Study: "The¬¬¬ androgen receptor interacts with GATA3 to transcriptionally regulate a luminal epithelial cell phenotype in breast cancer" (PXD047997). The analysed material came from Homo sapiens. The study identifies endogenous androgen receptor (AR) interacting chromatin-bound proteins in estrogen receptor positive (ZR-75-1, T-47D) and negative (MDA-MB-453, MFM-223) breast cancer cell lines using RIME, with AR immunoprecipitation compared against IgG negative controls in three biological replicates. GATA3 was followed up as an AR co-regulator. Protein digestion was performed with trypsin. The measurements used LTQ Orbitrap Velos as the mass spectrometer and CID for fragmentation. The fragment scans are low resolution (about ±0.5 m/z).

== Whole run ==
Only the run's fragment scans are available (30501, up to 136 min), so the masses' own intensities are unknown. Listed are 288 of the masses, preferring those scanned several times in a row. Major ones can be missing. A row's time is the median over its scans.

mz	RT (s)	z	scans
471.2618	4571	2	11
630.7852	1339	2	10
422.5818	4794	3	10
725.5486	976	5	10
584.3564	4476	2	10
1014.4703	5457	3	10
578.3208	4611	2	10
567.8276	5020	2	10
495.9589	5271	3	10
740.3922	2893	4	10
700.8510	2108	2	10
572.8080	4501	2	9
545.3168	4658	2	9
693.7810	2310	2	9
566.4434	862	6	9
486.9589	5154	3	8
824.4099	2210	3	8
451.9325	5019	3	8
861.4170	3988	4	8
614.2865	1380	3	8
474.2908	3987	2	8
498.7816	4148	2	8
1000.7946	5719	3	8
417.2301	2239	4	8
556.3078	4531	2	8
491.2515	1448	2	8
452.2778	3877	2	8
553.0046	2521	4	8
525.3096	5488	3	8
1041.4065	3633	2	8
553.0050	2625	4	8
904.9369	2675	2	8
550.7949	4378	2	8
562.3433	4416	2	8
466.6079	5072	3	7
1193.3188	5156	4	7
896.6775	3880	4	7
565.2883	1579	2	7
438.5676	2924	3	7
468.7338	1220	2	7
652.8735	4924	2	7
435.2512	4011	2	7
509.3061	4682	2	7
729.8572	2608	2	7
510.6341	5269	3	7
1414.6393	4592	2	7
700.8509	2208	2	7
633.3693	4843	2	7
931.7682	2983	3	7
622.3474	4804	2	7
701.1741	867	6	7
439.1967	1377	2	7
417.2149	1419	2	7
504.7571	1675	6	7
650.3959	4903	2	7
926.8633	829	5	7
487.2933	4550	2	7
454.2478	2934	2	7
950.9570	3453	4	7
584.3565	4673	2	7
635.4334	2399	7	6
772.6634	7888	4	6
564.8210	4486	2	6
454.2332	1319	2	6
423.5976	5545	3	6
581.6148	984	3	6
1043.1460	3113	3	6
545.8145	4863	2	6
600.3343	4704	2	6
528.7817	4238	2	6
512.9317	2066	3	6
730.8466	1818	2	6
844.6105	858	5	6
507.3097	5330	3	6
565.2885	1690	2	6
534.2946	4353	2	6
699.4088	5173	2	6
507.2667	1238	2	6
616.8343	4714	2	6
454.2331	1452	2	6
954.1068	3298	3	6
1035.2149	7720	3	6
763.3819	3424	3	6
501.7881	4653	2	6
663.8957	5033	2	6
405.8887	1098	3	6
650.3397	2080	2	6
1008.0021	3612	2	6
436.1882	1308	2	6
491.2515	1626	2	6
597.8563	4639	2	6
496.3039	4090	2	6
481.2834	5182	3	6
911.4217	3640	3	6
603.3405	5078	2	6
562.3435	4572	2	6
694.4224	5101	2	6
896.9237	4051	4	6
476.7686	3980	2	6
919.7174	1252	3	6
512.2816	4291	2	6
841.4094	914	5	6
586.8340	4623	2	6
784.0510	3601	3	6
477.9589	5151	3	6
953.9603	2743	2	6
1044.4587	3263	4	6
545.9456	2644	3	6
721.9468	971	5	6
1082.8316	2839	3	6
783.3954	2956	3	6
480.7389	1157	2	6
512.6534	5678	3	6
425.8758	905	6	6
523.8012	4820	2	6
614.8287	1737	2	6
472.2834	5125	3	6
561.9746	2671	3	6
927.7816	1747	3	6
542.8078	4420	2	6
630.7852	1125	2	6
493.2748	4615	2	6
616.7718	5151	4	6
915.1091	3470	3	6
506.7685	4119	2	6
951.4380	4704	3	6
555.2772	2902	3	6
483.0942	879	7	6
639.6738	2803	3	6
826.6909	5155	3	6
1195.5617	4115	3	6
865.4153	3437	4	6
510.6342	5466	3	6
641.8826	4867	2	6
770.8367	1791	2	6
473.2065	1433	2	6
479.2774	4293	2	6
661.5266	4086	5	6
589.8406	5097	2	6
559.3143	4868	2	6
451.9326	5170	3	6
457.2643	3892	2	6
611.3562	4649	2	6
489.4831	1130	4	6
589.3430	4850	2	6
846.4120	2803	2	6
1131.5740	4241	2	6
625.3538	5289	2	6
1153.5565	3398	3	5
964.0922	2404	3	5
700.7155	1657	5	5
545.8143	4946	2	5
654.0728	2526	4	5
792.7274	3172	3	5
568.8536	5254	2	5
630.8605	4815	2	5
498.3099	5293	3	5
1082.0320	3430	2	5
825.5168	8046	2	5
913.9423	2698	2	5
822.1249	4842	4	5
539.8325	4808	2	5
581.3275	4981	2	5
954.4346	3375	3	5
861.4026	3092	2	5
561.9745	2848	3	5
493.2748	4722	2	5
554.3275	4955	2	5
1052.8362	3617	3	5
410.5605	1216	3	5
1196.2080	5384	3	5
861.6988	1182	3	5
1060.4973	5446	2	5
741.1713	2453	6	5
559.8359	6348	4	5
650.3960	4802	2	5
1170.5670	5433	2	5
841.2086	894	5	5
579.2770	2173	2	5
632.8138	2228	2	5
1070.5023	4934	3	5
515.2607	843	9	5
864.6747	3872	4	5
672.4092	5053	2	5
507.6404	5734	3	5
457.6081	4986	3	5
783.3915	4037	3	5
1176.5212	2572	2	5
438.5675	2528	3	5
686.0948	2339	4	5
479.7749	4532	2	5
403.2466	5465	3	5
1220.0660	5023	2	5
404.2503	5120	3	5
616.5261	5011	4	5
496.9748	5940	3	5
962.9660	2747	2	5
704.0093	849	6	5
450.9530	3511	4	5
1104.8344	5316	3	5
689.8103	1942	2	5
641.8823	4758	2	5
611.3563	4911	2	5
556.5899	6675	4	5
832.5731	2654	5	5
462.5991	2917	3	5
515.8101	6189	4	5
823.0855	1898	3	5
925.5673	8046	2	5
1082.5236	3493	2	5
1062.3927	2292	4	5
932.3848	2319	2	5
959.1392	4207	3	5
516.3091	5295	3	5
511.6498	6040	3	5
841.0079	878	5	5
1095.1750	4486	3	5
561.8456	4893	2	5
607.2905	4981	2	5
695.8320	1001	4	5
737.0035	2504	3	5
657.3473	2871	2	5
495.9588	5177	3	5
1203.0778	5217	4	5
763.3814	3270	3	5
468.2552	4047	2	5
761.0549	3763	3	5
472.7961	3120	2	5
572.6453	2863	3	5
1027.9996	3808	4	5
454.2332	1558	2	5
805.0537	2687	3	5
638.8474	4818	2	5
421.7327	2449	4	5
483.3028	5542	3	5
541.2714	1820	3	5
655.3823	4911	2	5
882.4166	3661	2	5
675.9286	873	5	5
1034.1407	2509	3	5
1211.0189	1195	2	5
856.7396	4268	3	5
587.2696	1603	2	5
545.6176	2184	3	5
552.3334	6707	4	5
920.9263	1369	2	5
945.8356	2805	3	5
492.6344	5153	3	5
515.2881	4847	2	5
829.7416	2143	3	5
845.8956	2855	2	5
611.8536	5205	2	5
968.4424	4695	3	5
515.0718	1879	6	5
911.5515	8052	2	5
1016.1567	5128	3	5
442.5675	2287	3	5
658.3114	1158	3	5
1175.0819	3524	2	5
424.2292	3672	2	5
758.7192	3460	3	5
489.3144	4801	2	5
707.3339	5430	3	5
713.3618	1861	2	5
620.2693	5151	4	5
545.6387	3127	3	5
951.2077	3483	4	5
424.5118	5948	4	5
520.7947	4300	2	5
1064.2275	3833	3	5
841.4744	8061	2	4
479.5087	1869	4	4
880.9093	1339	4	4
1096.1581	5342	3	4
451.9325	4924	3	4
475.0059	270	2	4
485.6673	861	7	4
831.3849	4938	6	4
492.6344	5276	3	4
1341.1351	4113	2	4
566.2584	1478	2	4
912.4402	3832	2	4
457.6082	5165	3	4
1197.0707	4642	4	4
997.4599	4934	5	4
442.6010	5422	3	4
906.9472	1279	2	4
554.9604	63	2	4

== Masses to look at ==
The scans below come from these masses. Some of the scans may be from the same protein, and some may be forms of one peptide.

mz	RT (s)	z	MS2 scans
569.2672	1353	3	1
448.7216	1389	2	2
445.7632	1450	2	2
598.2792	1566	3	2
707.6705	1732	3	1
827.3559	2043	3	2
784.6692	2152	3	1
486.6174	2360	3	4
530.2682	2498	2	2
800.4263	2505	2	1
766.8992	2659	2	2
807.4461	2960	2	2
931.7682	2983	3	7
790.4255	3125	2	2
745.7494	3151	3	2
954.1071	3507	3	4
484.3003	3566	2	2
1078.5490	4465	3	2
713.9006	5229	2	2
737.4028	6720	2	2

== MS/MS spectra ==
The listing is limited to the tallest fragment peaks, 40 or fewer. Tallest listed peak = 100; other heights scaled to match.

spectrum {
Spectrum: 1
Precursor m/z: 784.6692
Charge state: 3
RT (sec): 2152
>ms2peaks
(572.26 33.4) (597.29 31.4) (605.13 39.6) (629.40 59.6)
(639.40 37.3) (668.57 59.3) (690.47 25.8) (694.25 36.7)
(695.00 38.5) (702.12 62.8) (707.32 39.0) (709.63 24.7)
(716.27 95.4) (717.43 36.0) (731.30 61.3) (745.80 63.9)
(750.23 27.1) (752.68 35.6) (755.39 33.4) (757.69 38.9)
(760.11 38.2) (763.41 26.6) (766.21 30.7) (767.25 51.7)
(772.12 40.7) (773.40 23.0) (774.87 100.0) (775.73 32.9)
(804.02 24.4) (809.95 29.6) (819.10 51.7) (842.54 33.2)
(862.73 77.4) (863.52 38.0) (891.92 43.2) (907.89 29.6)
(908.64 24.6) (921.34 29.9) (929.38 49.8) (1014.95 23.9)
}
Matched peaks: {"y5": 572.26, "y6 +G": 629.40, "y7 +S": 716.27, "y12(2+)": 597.29, "b16(2+)": 819.10, "b17(2+) +S": 862.73, "b16-H2O(2+)": 809.95, "y7 M+1": 717.43}
Candidate: DHPSSMGVYGQESGGFSGPGENR
Conf.: 0.60

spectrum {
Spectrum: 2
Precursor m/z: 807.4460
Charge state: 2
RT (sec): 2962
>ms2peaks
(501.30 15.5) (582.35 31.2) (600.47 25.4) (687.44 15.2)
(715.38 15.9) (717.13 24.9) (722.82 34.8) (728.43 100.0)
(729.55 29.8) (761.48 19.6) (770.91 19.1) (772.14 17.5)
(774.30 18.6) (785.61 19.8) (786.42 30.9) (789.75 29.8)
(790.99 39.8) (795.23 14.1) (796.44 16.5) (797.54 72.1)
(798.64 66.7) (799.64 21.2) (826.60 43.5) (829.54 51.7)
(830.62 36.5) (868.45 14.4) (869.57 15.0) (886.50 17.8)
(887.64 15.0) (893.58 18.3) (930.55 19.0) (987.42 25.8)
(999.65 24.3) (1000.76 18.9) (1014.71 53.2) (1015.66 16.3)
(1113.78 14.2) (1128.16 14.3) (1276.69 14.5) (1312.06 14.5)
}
Matched peaks: {"y6": 728.43, "y7 +T": 829.54, "y9 +NA": 1014.71, "y10 +V": 1113.78, "b5": 501.30, "b6 +V": 600.47, "b8 +NA": 785.61, "b9 +T": 886.50, "b6-H2O": 582.35, "b9-H2O": 868.45, "b9-NH3": 869.57, "y6 M+1": 729.55, "y9 M+1": 1015.66}
Candidate: SVQVSVNATPLTIER
Conf.: 0.80

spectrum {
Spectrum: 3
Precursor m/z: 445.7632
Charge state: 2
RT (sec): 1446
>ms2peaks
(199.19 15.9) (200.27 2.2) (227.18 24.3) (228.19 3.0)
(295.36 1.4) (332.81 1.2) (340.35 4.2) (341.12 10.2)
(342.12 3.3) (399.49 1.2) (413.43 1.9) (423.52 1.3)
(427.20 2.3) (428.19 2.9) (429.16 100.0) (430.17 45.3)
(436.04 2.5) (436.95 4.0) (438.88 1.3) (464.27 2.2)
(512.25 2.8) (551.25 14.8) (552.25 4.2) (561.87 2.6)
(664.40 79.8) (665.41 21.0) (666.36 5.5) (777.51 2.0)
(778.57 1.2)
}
Matched peaks: {"y6": 664.40, "b2 +LI": 227.18, "b4 +TT": 429.16, "a2": 199.19, "p-H2O(2+)": 436.95, "y6 M+1": 665.41}
Candidate: LITTLSDK
Conf.: 0.80

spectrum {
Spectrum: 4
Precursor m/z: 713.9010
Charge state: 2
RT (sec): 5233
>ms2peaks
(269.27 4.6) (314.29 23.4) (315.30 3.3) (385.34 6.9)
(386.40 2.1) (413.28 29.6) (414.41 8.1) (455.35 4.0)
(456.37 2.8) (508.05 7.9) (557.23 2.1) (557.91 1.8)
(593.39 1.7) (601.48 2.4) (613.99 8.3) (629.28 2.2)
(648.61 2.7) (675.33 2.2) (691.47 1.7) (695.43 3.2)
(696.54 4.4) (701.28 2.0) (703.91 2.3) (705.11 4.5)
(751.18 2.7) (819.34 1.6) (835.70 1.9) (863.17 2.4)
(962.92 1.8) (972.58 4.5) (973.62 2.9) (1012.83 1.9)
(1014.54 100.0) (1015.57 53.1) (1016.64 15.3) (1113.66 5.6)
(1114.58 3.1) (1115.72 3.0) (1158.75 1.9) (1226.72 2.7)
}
Matched peaks: {"y2 +HL": 269.27, "y4 +SV": 455.35, "y9": 1014.54, "y9(2+)": 508.05, "y10 +V": 1113.66, "y11 +L": 1226.72, "y11(2+)": 613.99, "b3 +SLL": 314.29, "b4 +V": 413.28, "b9": 972.58, "b11 +SV": 1158.75, "b7-NH3": 695.43, "a4": 385.34, "p-H2O(2+)": 705.11, "b4 M+1": 414.41, "b9 M+1": 973.62, "y9 M+1": 1015.57, "y10 M+1": 1114.58}
Candidate: SLLVPSDFLSVHL
Conf.: 0.99

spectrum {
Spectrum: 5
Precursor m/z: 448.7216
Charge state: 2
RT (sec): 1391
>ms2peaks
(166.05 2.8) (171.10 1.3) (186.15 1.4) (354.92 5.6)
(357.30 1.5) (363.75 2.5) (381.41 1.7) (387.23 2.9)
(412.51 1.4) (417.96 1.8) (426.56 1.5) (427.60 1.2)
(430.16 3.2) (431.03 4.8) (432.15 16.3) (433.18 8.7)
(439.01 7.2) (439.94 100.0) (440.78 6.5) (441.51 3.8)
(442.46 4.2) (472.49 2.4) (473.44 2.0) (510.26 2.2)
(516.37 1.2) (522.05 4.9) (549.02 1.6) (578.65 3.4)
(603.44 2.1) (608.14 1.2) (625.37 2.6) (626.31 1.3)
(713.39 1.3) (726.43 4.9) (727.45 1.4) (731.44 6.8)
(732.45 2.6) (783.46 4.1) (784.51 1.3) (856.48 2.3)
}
Matched peaks: {"y1 +F": 166.05, "y4 +ESK": 510.26, "y5 +D": 625.37, "y6 +T": 726.43, "y6(2+)": 363.75, "y7 +G": 783.46, "b4": 387.23, "b6 +ES": 603.44, "b7 +K": 731.44, "b7-H2O": 713.39, "p-H2O(2+)": 439.94, "y5 M+1": 626.31, "y6 M+1": 727.45, "b7 M+1": 732.45, "y7 M+1": 784.51}
Candidate: LGTDESKF
Conf.: 0.99

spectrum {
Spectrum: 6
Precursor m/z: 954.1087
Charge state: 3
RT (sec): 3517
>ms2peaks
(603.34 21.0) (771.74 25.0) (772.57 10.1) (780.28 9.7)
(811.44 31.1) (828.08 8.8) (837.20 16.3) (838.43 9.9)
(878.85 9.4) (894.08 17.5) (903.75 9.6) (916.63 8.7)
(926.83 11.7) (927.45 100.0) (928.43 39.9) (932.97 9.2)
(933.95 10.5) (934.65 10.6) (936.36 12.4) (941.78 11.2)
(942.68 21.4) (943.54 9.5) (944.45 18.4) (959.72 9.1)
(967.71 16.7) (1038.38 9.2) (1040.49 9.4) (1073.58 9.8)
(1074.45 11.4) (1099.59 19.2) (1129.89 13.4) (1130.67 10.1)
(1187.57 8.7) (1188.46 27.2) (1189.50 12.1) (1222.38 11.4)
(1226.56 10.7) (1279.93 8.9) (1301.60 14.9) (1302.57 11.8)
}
Matched peaks: -
Candidate: unassigned

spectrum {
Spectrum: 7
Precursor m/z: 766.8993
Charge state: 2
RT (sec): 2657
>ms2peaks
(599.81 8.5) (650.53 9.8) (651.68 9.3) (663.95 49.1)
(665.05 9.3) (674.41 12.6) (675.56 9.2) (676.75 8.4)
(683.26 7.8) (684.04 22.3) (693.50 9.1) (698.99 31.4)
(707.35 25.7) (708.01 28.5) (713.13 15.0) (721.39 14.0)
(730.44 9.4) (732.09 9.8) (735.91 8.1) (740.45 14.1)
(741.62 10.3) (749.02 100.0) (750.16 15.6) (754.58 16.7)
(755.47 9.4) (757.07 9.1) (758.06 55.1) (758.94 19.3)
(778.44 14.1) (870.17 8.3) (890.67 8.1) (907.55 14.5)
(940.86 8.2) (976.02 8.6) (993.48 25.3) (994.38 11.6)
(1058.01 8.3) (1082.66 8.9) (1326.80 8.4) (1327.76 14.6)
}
Matched peaks: {"y6": 721.39, "y7 +G": 778.44, "y9 +SQ": 993.48, "b10": 1082.66, "b12 +DE": 1326.80, "b12(2+)": 663.95, "p-H2O(2+)": 758.06, "y9 M+1": 994.38}
Candidate: LLISLSQGNRDEST
Conf.: 0.99

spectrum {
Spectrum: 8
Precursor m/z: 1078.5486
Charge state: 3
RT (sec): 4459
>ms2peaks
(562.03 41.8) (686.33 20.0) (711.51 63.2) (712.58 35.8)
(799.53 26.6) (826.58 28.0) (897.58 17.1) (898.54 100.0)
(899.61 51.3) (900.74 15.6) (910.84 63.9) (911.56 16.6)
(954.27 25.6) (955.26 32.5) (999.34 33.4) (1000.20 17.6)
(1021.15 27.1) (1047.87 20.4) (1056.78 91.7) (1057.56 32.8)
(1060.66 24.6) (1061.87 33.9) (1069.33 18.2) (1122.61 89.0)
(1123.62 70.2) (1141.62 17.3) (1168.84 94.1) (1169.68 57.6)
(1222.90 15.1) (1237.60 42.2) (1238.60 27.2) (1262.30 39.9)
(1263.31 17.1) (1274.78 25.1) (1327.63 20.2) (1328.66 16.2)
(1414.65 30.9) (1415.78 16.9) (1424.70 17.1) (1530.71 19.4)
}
Matched peaks: {"y6": 711.51, "y7 +D": 826.58, "y8 +A": 897.58, "y10 +PQ": 1122.61, "y10(2+)": 562.03, "y11 +D": 1237.60, "y17(2+)": 910.84, "y18(2+) +S": 954.27, "y22(2+)": 1168.84, "y24(2+) +LV": 1274.78, "b6": 686.33, "b7 +L": 799.53, "b8 +V": 898.54, "b11 +GGE": 1141.62, "b12 +W": 1327.63, "b13 +S": 1414.65, "b19(2+)": 999.34, "b20(2+) +D": 1056.78, "b24(2+)": 1262.30, "b29(2+)": 1530.71, "b20-H2O(2+) or b20-NH3(2+)": 1047.87, "y6 M+1": 712.58, "b8 M+1": 899.61, "y10 M+1": 1123.62, "y11 M+1": 1238.60, "b12 M+1": 1328.66, "b13 M+1": 1415.78}
Candidate: KEEEAVLVGGEWSPSLDGLDPQADPQVLVR
Conf.: 0.90

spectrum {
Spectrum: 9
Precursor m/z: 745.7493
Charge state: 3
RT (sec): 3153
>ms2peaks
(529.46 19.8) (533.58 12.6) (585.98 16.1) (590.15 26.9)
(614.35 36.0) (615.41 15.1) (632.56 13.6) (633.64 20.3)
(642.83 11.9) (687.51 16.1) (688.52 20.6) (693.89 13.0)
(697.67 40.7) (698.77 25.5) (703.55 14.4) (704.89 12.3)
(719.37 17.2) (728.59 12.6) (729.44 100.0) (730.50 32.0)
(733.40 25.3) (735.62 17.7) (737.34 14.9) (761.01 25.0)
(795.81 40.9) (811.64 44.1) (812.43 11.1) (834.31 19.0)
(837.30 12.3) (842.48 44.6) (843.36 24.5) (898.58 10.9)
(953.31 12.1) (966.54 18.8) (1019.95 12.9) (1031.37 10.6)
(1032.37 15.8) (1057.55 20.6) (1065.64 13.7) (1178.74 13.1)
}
Matched peaks: {"y5": 614.35, "y6 +D": 729.44, "y7 +L": 842.48, "y9 +SQ": 1057.55, "y9(2+)": 529.46, "y10(2+) +I": 585.98, "y11(2+) +I": 642.83, "b10": 1065.64, "b10(2+)": 533.58, "b11 +I": 1178.74, "b11(2+)": 590.15, "b13(2+) +SQ": 697.67, "b15(2+) +LD": 811.64, "b18(2+) +PVN": 966.54, "b19(2+) +E": 1031.37, "b13-H2O(2+)": 688.52, "b12(2+) or y11-H2O(2+)": 633.64, "y5 M+1": 615.41, "y6 M+1": 730.50, "y7 M+1": 843.36}
Candidate: VVEVTKQPAIISQLDPVNER
Conf.: 0.90

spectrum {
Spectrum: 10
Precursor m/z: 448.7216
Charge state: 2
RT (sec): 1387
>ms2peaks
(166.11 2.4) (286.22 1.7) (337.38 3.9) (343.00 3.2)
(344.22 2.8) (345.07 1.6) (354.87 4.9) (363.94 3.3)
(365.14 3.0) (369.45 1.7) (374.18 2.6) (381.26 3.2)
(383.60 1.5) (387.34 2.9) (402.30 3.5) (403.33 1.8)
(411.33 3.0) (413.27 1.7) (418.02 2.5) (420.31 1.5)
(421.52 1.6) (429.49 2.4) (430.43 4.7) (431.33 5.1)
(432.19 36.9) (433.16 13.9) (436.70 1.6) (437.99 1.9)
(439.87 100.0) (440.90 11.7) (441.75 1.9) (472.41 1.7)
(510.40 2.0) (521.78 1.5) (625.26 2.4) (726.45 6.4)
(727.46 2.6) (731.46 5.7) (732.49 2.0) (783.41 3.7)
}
Same precursor as scan 5 and at about the same time. Recurring here: that scan's b4, b7, y1, y5, y6, y6(2+) and y7.
Matched peaks: {"y1 +F": 166.11, "y3 +SK": 381.26, "y5 +DE": 625.26, "y6 +T": 726.45, "y6(2+)": 363.94, "y7 +G": 783.41, "b4": 387.34, "b7 +ESK": 731.46, "p-H2O(2+)": 439.87, "y6 M+1": 727.46, "b7 M+1": 732.49}
Candidate: LGTDESKF
Conf.: 0.99

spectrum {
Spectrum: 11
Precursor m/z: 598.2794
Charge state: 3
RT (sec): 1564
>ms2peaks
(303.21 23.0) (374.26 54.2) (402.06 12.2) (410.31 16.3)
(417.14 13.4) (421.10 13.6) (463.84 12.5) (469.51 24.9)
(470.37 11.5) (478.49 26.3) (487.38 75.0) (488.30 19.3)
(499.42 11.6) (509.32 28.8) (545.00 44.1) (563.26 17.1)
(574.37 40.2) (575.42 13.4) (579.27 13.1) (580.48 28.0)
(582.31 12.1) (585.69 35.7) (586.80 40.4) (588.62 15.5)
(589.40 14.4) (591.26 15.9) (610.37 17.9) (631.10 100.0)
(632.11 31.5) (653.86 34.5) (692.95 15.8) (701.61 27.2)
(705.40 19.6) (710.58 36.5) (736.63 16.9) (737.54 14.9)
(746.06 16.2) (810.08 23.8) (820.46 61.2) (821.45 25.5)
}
Matched peaks: {"y2 +QR": 303.21, "y3 +A": 374.26, "y4 +L": 487.38, "y5 +S": 574.37, "y6 +M": 705.40, "y7 +D": 820.46, "b10(2+)": 545.00, "b11(2+) +M": 610.37, "b12(2+) +S": 653.86, "b13(2+) +L": 710.58, "b14(2+) +A": 746.06, "b15(2+) +Q": 810.08, "y4 M+1": 488.30, "y5 M+1": 575.42, "y7 M+1": 821.45}
Candidate: GNRDESTNVDMSLAQR
Conf.: 0.90

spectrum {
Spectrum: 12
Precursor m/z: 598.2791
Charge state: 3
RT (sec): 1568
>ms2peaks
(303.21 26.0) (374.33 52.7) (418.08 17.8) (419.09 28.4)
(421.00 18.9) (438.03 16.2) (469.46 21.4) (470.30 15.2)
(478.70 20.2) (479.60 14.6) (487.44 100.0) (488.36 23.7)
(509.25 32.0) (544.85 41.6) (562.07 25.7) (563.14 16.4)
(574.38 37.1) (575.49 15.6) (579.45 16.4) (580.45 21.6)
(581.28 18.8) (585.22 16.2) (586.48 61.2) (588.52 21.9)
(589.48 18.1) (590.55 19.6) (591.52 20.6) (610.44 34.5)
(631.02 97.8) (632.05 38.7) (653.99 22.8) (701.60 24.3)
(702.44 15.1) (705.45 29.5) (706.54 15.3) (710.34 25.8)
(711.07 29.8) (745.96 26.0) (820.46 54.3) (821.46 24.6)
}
The same precursor as scan 11 and at about the same time. Recurring here: that scan's b12(2+), b13(2+), b14(2+), y2, y3, y5, y6 and y7.
Matched peaks: {"y2 +QR": 303.21, "y3 +A": 374.33, "y5 +SL": 574.38, "y6 +M": 705.45, "y7 +D": 820.46, "b8(2+)": 438.03, "b10(2+) +VD": 544.85, "b11(2+) +M": 610.44, "b12(2+) +S": 653.99, "b13(2+) +L": 710.34, "b14(2+) +A": 745.96, "y4 or b9(2+)": 487.44, "y5 M+1": 575.49, "y6 M+1": 706.54, "y7 M+1": 821.46}
Candidate: GNRDESTNVDMSLAQR
Conf.: 0.90

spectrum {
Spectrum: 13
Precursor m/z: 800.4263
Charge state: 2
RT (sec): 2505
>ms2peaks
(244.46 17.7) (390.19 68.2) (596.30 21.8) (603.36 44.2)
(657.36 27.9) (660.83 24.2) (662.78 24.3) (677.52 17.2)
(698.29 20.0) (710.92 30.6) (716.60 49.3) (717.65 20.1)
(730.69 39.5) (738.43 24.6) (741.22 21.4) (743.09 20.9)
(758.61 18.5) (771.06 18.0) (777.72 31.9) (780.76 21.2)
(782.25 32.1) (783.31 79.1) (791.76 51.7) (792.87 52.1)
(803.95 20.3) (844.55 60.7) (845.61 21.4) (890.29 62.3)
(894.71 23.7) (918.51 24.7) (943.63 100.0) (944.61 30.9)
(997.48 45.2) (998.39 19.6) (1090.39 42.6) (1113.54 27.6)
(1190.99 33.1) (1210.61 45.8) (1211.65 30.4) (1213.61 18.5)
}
Matched peaks: {"y4": 390.19, "y6 +NV": 603.36, "y7 +L": 716.60, "y8 +Q": 844.55, "y9 +V": 943.63, "b8": 657.36, "b11 +VQL": 997.48, "b13 +NV": 1210.61, "y7-H2O": 698.29, "b9-H2O": 738.43, "p-H2O(2+)": 791.76, "y7 M+1": 717.65, "y8 M+1": 845.61, "y9 M+1": 944.61, "b11 M+1": 998.39, "b13 M+1": 1211.65}
Candidate: AAAGSGEIVQLNVGGTR
Conf.: 0.90

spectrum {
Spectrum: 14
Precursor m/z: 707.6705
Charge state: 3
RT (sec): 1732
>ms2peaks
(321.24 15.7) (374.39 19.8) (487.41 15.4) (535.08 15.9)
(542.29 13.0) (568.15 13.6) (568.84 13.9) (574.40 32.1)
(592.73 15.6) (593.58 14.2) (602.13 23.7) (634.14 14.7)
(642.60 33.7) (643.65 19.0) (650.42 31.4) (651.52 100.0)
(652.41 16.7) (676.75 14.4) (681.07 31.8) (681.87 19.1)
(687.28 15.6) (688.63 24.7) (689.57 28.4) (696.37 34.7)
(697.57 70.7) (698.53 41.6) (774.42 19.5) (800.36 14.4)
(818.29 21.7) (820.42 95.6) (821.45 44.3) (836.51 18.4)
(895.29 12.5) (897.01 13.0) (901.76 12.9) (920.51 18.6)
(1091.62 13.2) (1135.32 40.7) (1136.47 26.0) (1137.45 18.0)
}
Against scan 11, the neutral mass is about 328.17 Da heavier. The peaks in common include that scan's y3, y4, y5 and y7. Shifted by that mass, divided by the ion's charge: scan 11's b11(2+) to 774.42 (b14(2+) here), b12(2+) to 818.29 (b15(2+) here).
Matched peaks: {"y3 +AQR": 374.39, "y4 +L": 487.41, "y5 +S": 574.40, "y7 +DM": 820.42, "y10(2+) +TNV": 568.15, "y16(2+)": 897.01, "b11(2+)": 602.13, "b12(2+) +V": 651.52, "b14(2+) +DM": 774.42, "b15(2+) +S": 818.29, "b12-H2O(2+)": 642.60, "y7 M+1": 821.45}
Candidate: LSQGNRDESTNVDMSLAQR
Conf.: 0.85

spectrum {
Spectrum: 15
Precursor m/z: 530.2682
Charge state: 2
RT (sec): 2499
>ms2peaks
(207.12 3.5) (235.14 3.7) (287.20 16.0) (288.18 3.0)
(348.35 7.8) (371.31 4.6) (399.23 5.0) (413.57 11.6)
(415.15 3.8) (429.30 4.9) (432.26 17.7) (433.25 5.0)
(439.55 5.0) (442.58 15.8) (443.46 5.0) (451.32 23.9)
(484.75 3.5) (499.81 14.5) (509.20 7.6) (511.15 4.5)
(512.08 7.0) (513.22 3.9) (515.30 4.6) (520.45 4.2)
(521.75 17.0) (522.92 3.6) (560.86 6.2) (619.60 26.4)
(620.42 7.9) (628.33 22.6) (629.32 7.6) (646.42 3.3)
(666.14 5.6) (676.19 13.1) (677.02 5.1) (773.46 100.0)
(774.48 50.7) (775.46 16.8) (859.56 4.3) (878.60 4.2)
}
Matched peaks: {"y3 +HIY": 432.26, "y5 +MI": 676.19, "y6 +P": 773.46, "y7(2+) +Q": 451.32, "b3 +TGQ": 287.20, "b5 +PM": 515.30, "b6 +I": 628.33, "b8 +HI": 878.60, "y3 M+1": 433.25, "b6 M+1": 629.32, "y5 M+1": 677.02, "y6 M+1": 774.48}
Candidate: TGQPMIHIY
Conf.: 0.99

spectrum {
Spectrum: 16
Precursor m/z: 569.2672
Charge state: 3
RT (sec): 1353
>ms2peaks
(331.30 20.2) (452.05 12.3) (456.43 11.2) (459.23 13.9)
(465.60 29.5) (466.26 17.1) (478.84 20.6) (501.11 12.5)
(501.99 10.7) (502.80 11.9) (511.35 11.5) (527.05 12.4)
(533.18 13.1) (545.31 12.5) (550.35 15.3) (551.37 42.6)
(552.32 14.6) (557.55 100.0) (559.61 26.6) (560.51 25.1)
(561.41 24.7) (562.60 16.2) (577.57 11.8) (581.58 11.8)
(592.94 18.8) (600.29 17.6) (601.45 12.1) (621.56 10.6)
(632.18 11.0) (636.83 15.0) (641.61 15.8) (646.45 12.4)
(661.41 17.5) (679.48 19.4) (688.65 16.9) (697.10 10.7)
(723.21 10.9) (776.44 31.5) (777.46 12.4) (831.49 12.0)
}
Matched peaks: {"y3 +PSK": 331.30, "y4 +Q": 459.23, "y6 +TT": 661.41, "y7 +D": 776.44, "y11(2+)": 581.58, "b6": 545.31, "b9 +TQG": 831.49, "b14(2+)": 688.65, "y7 M+1": 777.46}
Candidate: ADGN[Deamidated]SVTQGVDTTQPSK
Conf.: 0.85

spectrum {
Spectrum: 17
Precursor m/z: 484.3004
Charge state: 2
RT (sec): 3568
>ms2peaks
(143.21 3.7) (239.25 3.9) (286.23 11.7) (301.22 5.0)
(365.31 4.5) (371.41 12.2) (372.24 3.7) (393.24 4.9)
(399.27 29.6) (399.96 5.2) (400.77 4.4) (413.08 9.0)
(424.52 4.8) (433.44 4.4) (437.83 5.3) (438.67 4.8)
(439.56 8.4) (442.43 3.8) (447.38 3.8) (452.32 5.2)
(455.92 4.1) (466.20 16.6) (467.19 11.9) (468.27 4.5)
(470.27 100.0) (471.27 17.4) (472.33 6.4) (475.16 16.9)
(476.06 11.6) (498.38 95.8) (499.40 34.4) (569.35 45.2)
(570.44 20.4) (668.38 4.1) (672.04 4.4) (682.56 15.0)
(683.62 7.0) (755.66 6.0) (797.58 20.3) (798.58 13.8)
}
Matched peaks: {"y4": 498.38, "y5 +A": 569.35, "y6 +L": 682.56, "y7 +D": 797.58, "y8(2+) +L": 455.92, "b3 +GLD": 286.23, "b4 +L": 399.27, "b5 +A": 470.27, "b5-H2O": 452.32, "a2": 143.21, "p-H2O(2+)": 475.16, "b5 M+1": 471.27, "y4 M+1": 499.40, "y5 M+1": 570.44, "y6 M+1": 683.62}
Candidate: GLDLAPILR
Conf.: 0.99

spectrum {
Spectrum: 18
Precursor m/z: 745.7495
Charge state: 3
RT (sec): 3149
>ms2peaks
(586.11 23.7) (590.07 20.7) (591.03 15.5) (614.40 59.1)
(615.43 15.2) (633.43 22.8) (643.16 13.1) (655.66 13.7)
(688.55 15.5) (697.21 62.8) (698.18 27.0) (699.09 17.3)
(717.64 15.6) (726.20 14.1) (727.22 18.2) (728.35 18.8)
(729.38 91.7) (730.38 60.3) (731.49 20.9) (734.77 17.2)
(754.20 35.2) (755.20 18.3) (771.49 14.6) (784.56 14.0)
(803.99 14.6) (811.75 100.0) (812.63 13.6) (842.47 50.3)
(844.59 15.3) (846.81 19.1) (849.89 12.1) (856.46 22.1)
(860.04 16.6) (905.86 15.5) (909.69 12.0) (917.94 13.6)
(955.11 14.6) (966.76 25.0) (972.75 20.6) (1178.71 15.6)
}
The same precursor as scan 9 and at about the same time. Recurring here: scan 9's b11(2+), b13(2+), b15(2+), b18(2+), y5, y6, y7 and y10(2+).
Matched peaks: {"y5": 614.40, "y6 +D": 729.38, "y7 +L": 842.47, "y10(2+) +ISQ": 586.11, "b7": 784.56, "b11": 1178.71, "b11(2+)": 590.07, "b13(2+) +SQ": 697.21, "b14(2+) +L": 754.20, "b15(2+) +D": 811.75, "b16(2+) +P": 860.04, "b17(2+) +V": 909.69, "b18(2+) +N": 966.76, "b13-H2O(2+)": 688.55, "b12(2+) or y11-H2O(2+)": 633.43, "y5 M+1": 615.43}
Candidate: VVEVTKQPAIISQLDPVNER
Conf.: 0.99

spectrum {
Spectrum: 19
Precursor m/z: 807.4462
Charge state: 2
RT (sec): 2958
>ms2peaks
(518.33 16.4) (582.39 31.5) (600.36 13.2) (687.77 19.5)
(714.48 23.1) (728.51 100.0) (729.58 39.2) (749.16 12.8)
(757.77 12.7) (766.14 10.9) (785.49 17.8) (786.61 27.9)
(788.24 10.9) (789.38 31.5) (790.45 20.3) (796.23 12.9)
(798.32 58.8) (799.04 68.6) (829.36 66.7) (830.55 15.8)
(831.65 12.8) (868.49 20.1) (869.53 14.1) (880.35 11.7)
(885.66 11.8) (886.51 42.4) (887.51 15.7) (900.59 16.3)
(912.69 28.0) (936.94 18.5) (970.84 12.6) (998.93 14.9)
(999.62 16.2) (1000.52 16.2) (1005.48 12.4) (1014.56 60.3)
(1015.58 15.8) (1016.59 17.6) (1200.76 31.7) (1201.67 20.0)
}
Matched peaks: {"y4": 518.33, "y6 +PL": 728.51, "y7 +T": 829.36, "y8 +A": 900.59, "y9 +N": 1014.56, "y11 +SV": 1200.76, "b6": 600.36, "b7 +N": 714.48, "b8 +A": 785.49, "b9 +T": 886.51, "b6-H2O": 582.39, "b9-H2O": 868.49, "p-H2O(2+)": 798.32, "y6 M+1": 729.58, "y7 M+1": 830.55, "b9 M+1": 887.51, "y9 M+1": 1015.58, "y11 M+1": 1201.67}
Candidate: SVQVSVNATPLTIER
Conf.: 0.90

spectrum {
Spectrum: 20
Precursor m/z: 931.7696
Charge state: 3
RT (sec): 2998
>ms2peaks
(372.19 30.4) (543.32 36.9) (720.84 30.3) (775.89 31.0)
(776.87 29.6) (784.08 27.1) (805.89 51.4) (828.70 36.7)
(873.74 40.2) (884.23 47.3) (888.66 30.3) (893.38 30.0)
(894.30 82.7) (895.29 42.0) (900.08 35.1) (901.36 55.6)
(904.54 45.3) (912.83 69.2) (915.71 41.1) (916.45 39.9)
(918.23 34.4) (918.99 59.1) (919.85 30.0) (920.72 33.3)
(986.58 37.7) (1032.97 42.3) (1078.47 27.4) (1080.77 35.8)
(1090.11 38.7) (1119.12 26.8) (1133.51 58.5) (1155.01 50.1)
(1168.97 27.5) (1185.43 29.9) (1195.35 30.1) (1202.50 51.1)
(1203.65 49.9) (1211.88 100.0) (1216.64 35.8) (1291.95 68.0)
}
Matched peaks: {"y4": 372.19, "y9": 986.58, "y18(2+)": 894.30, "y25(2+)": 1291.95, "y27(3+) +GP": 912.83, "b9": 893.38, "b11 +NA": 1078.47, "b16(2+)": 775.89, "b19(2+) +GTV": 904.54, "b21(2+) +QE": 1032.97, "b23(2+) +IM": 1155.01, "b24(2+) +I": 1211.88}
Candidate: GGPPGQFHDNAN[Deamidated]GGQN[Deamidated]GTVQEIMIPAGK
Conf.: 0.60
Could also be: GGPPGQFHDNANGGQ[Deamidated]N[Deamidated]GTVQEIMIPAGK (0.05); GGPPGQFHDNAN[Deamidated]GGQ[Deamidated]NGTVQEIMIPAGK (0.05)
The peaks do not settle the modification site.

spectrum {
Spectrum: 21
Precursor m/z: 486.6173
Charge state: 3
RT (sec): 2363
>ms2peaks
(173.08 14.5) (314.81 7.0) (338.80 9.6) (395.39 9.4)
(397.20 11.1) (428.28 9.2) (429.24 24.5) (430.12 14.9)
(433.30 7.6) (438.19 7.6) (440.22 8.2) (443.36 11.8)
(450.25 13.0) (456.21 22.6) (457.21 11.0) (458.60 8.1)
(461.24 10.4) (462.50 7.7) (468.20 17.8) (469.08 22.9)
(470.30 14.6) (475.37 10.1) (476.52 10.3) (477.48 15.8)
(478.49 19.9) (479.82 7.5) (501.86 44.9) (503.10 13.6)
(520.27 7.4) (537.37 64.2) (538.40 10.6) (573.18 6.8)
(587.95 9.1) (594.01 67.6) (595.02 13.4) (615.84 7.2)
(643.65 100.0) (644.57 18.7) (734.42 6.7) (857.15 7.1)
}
Matched peaks: {"y8(2+)": 501.86, "y9(2+) +A": 537.37, "y11(2+) +VL": 643.65, "b2 +TA": 173.08, "b5 +VLA": 456.21, "b5-H2O": 438.19, "a5": 428.28, "y10(2+) or b11(2+)": 594.01}
Candidate: TAVLAPWPRPPPR
Conf.: 0.85

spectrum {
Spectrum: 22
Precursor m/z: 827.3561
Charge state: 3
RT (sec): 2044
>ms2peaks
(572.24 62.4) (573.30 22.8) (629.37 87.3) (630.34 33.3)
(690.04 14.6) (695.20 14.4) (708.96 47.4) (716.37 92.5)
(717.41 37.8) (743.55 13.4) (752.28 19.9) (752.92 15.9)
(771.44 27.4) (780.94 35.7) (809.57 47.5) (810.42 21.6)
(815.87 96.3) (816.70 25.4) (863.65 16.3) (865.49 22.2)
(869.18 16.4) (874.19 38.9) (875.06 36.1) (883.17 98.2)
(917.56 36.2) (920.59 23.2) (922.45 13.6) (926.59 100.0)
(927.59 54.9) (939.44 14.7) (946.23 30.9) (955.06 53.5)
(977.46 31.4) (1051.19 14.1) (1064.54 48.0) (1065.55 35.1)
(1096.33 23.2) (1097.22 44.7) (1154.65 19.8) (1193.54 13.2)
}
Matched peaks: {"y5": 572.24, "y6 +G": 629.37, "y7 +S": 716.37, "y9 +GF": 920.59, "y10 +G": 977.46, "y11 +S": 1064.54, "y12 +E": 1193.54, "y14(2+) +GQ": 690.04, "y15(2+) +Y": 771.44, "b9": 939.44, "b13(2+)": 708.96, "b14(2+) +S": 752.28, "b15(2+) +G": 780.94, "b16(2+) +G": 809.57, "b17(2+) +F": 883.17, "b18(2+) +S": 926.59, "b19(2+) +G": 955.06, "b22(2+) +PGE": 1096.33, "b9-NH3": 922.45, "b14-H2O(2+)": 743.55, "y5 M+1": 573.30, "y6 M+1": 630.34, "y7 M+1": 717.41, "y11 M+1": 1065.55}
Candidate: QDHPSSMGVYGQESGGFSGPGENR
Conf.: 0.90

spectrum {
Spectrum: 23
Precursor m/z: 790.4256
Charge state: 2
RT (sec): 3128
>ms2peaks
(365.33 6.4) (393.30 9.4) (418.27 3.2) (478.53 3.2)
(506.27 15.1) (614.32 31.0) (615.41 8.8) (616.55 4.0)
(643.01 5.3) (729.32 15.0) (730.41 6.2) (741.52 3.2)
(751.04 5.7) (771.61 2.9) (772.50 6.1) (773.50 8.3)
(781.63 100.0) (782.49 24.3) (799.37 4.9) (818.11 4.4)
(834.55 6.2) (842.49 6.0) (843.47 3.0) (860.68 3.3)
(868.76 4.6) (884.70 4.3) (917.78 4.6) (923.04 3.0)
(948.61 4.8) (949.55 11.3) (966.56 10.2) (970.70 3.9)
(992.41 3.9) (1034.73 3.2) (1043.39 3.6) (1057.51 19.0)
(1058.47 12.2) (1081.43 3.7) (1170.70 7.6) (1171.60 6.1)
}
Relative to scan 9, this peptide measures about 655.39 Da lighter. Recurring here: that scan's y5, y6, y7 and y9.
Matched peaks: {"y3 +NER": 418.27, "y5 +PV": 614.32, "y6 +D": 729.32, "y7 +L": 842.49, "y9 +SQ": 1057.51, "y10 +I": 1170.70, "b9": 966.56, "b4-NH3": 393.30, "b5-NH3": 506.27, "b8-NH3": 834.55, "b9-H2O": 948.61, "b9-NH3": 949.55, "p-H2O(2+)": 781.63, "y5 M+1": 615.41, "y6 M+1": 730.41, "y7 M+1": 843.47, "y9 M+1": 1058.47, "y10 M+1": 1171.60}
Candidate: QPAIISQLDPVNER
Conf.: 0.99

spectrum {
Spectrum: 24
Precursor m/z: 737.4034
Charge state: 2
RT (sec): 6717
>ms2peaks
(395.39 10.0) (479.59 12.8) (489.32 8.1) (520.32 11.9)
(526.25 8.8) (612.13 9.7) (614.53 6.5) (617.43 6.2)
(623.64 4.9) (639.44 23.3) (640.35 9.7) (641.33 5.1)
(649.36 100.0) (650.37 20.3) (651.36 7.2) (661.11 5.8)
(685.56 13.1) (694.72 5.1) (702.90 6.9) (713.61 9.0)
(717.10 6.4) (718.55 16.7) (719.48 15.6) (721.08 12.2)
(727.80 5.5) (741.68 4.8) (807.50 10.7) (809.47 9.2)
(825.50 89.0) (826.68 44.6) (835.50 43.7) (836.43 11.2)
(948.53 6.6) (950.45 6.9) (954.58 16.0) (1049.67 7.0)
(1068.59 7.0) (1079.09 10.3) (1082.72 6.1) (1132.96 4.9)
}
Matched peaks: {"y4": 520.32, "y5 +E": 649.36, "y6 +W": 835.50, "y7 +L": 948.53, "b5": 526.25, "b6 +L": 639.44, "b7 +W": 825.50, "b8 +E": 954.58, "b7-H2O": 807.50, "b9-H2O": 1049.67, "b6 M+1": 640.35, "y5 M+1": 650.37, "b7 M+1": 826.68, "y6 M+1": 836.43}
Candidate: VSEPLLWELFLQ
Conf.: 0.75

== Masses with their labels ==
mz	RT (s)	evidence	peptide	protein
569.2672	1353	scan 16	ADGN[Deamidated]SVTQGVDTTQPSK	-
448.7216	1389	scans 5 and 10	LGTDESKF	ANXA11
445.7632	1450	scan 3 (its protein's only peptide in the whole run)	LITTLSDK (uncertain)	G2E3, if the peptide is right (rests on one peptide)
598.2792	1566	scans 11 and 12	GNRDESTNVDMSLAQR	ANXA11
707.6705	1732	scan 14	LSQGNRDESTNVDMSLAQR	ANXA11
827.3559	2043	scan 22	QDHPSSMGVYGQESGGFSGPGENR	EWSR1
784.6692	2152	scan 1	DHPSSMGVYGQESGGFSGPGENR (uncertain)	EWSR1, if the peptide is right
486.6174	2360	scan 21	TAVLAPWPRPPPR	RNPS1
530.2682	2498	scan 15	TGQPMIHIY	EWSR1
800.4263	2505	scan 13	AAAGSGEIVQLNVGGTR	KCTD3
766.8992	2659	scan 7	LLISLSQGNRDEST	ANXA11
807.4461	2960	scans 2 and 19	SVQVSVNATPLTIER	ZMIZ1 (or a close relative)
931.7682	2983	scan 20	GGPPGQFHDNAN[Deamidated]GGQN[Deamidated]GTVQEIMIPAGK (uncertain)	KHSRP, if the peptide is right
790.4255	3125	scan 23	QPAIISQLDPVNER	DHX9
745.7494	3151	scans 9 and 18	VVEVTKQPAIISQLDPVNER	DHX9
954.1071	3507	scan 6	unlabelled	-
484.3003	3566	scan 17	GLDLAPILR	DERPC
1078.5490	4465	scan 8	KEEEAVLVGGEWSPSLDGLDPQADPQVLVR	CCAR2
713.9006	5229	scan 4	SLLVPSDFLSVHL	CCAR2
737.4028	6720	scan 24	VSEPLLWELFLQ (uncertain)	SF3B4, if the peptide is right

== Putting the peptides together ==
- Scans 4 and 8: 2 peptides of Cell cycle and apoptosis regulator protein 2 (CCAR2, Q8N163). These scans cover residues 249-261 and 353-382 of its 923 residues.
- Scans 5, 7, 10, 11, 12 and 14: 4 peptides of Annexin A11 (ANXA11, P50995). These scans cover residues 337-359 and 372-379 of its 505 residues.
- Scans 9, 18 and 23: 2 peptides of ATP-dependent RNA helicase A (DHX9, Q08211). These scans cover residues 1111-1130 of its 1270 residues.
- Scans 15 and 22: 2 peptides of RNA-binding protein EWS (EWSR1, Q01844). These scans cover residues 269-292 and 393-401 of its 656 residues. Scan 1 may belong here too.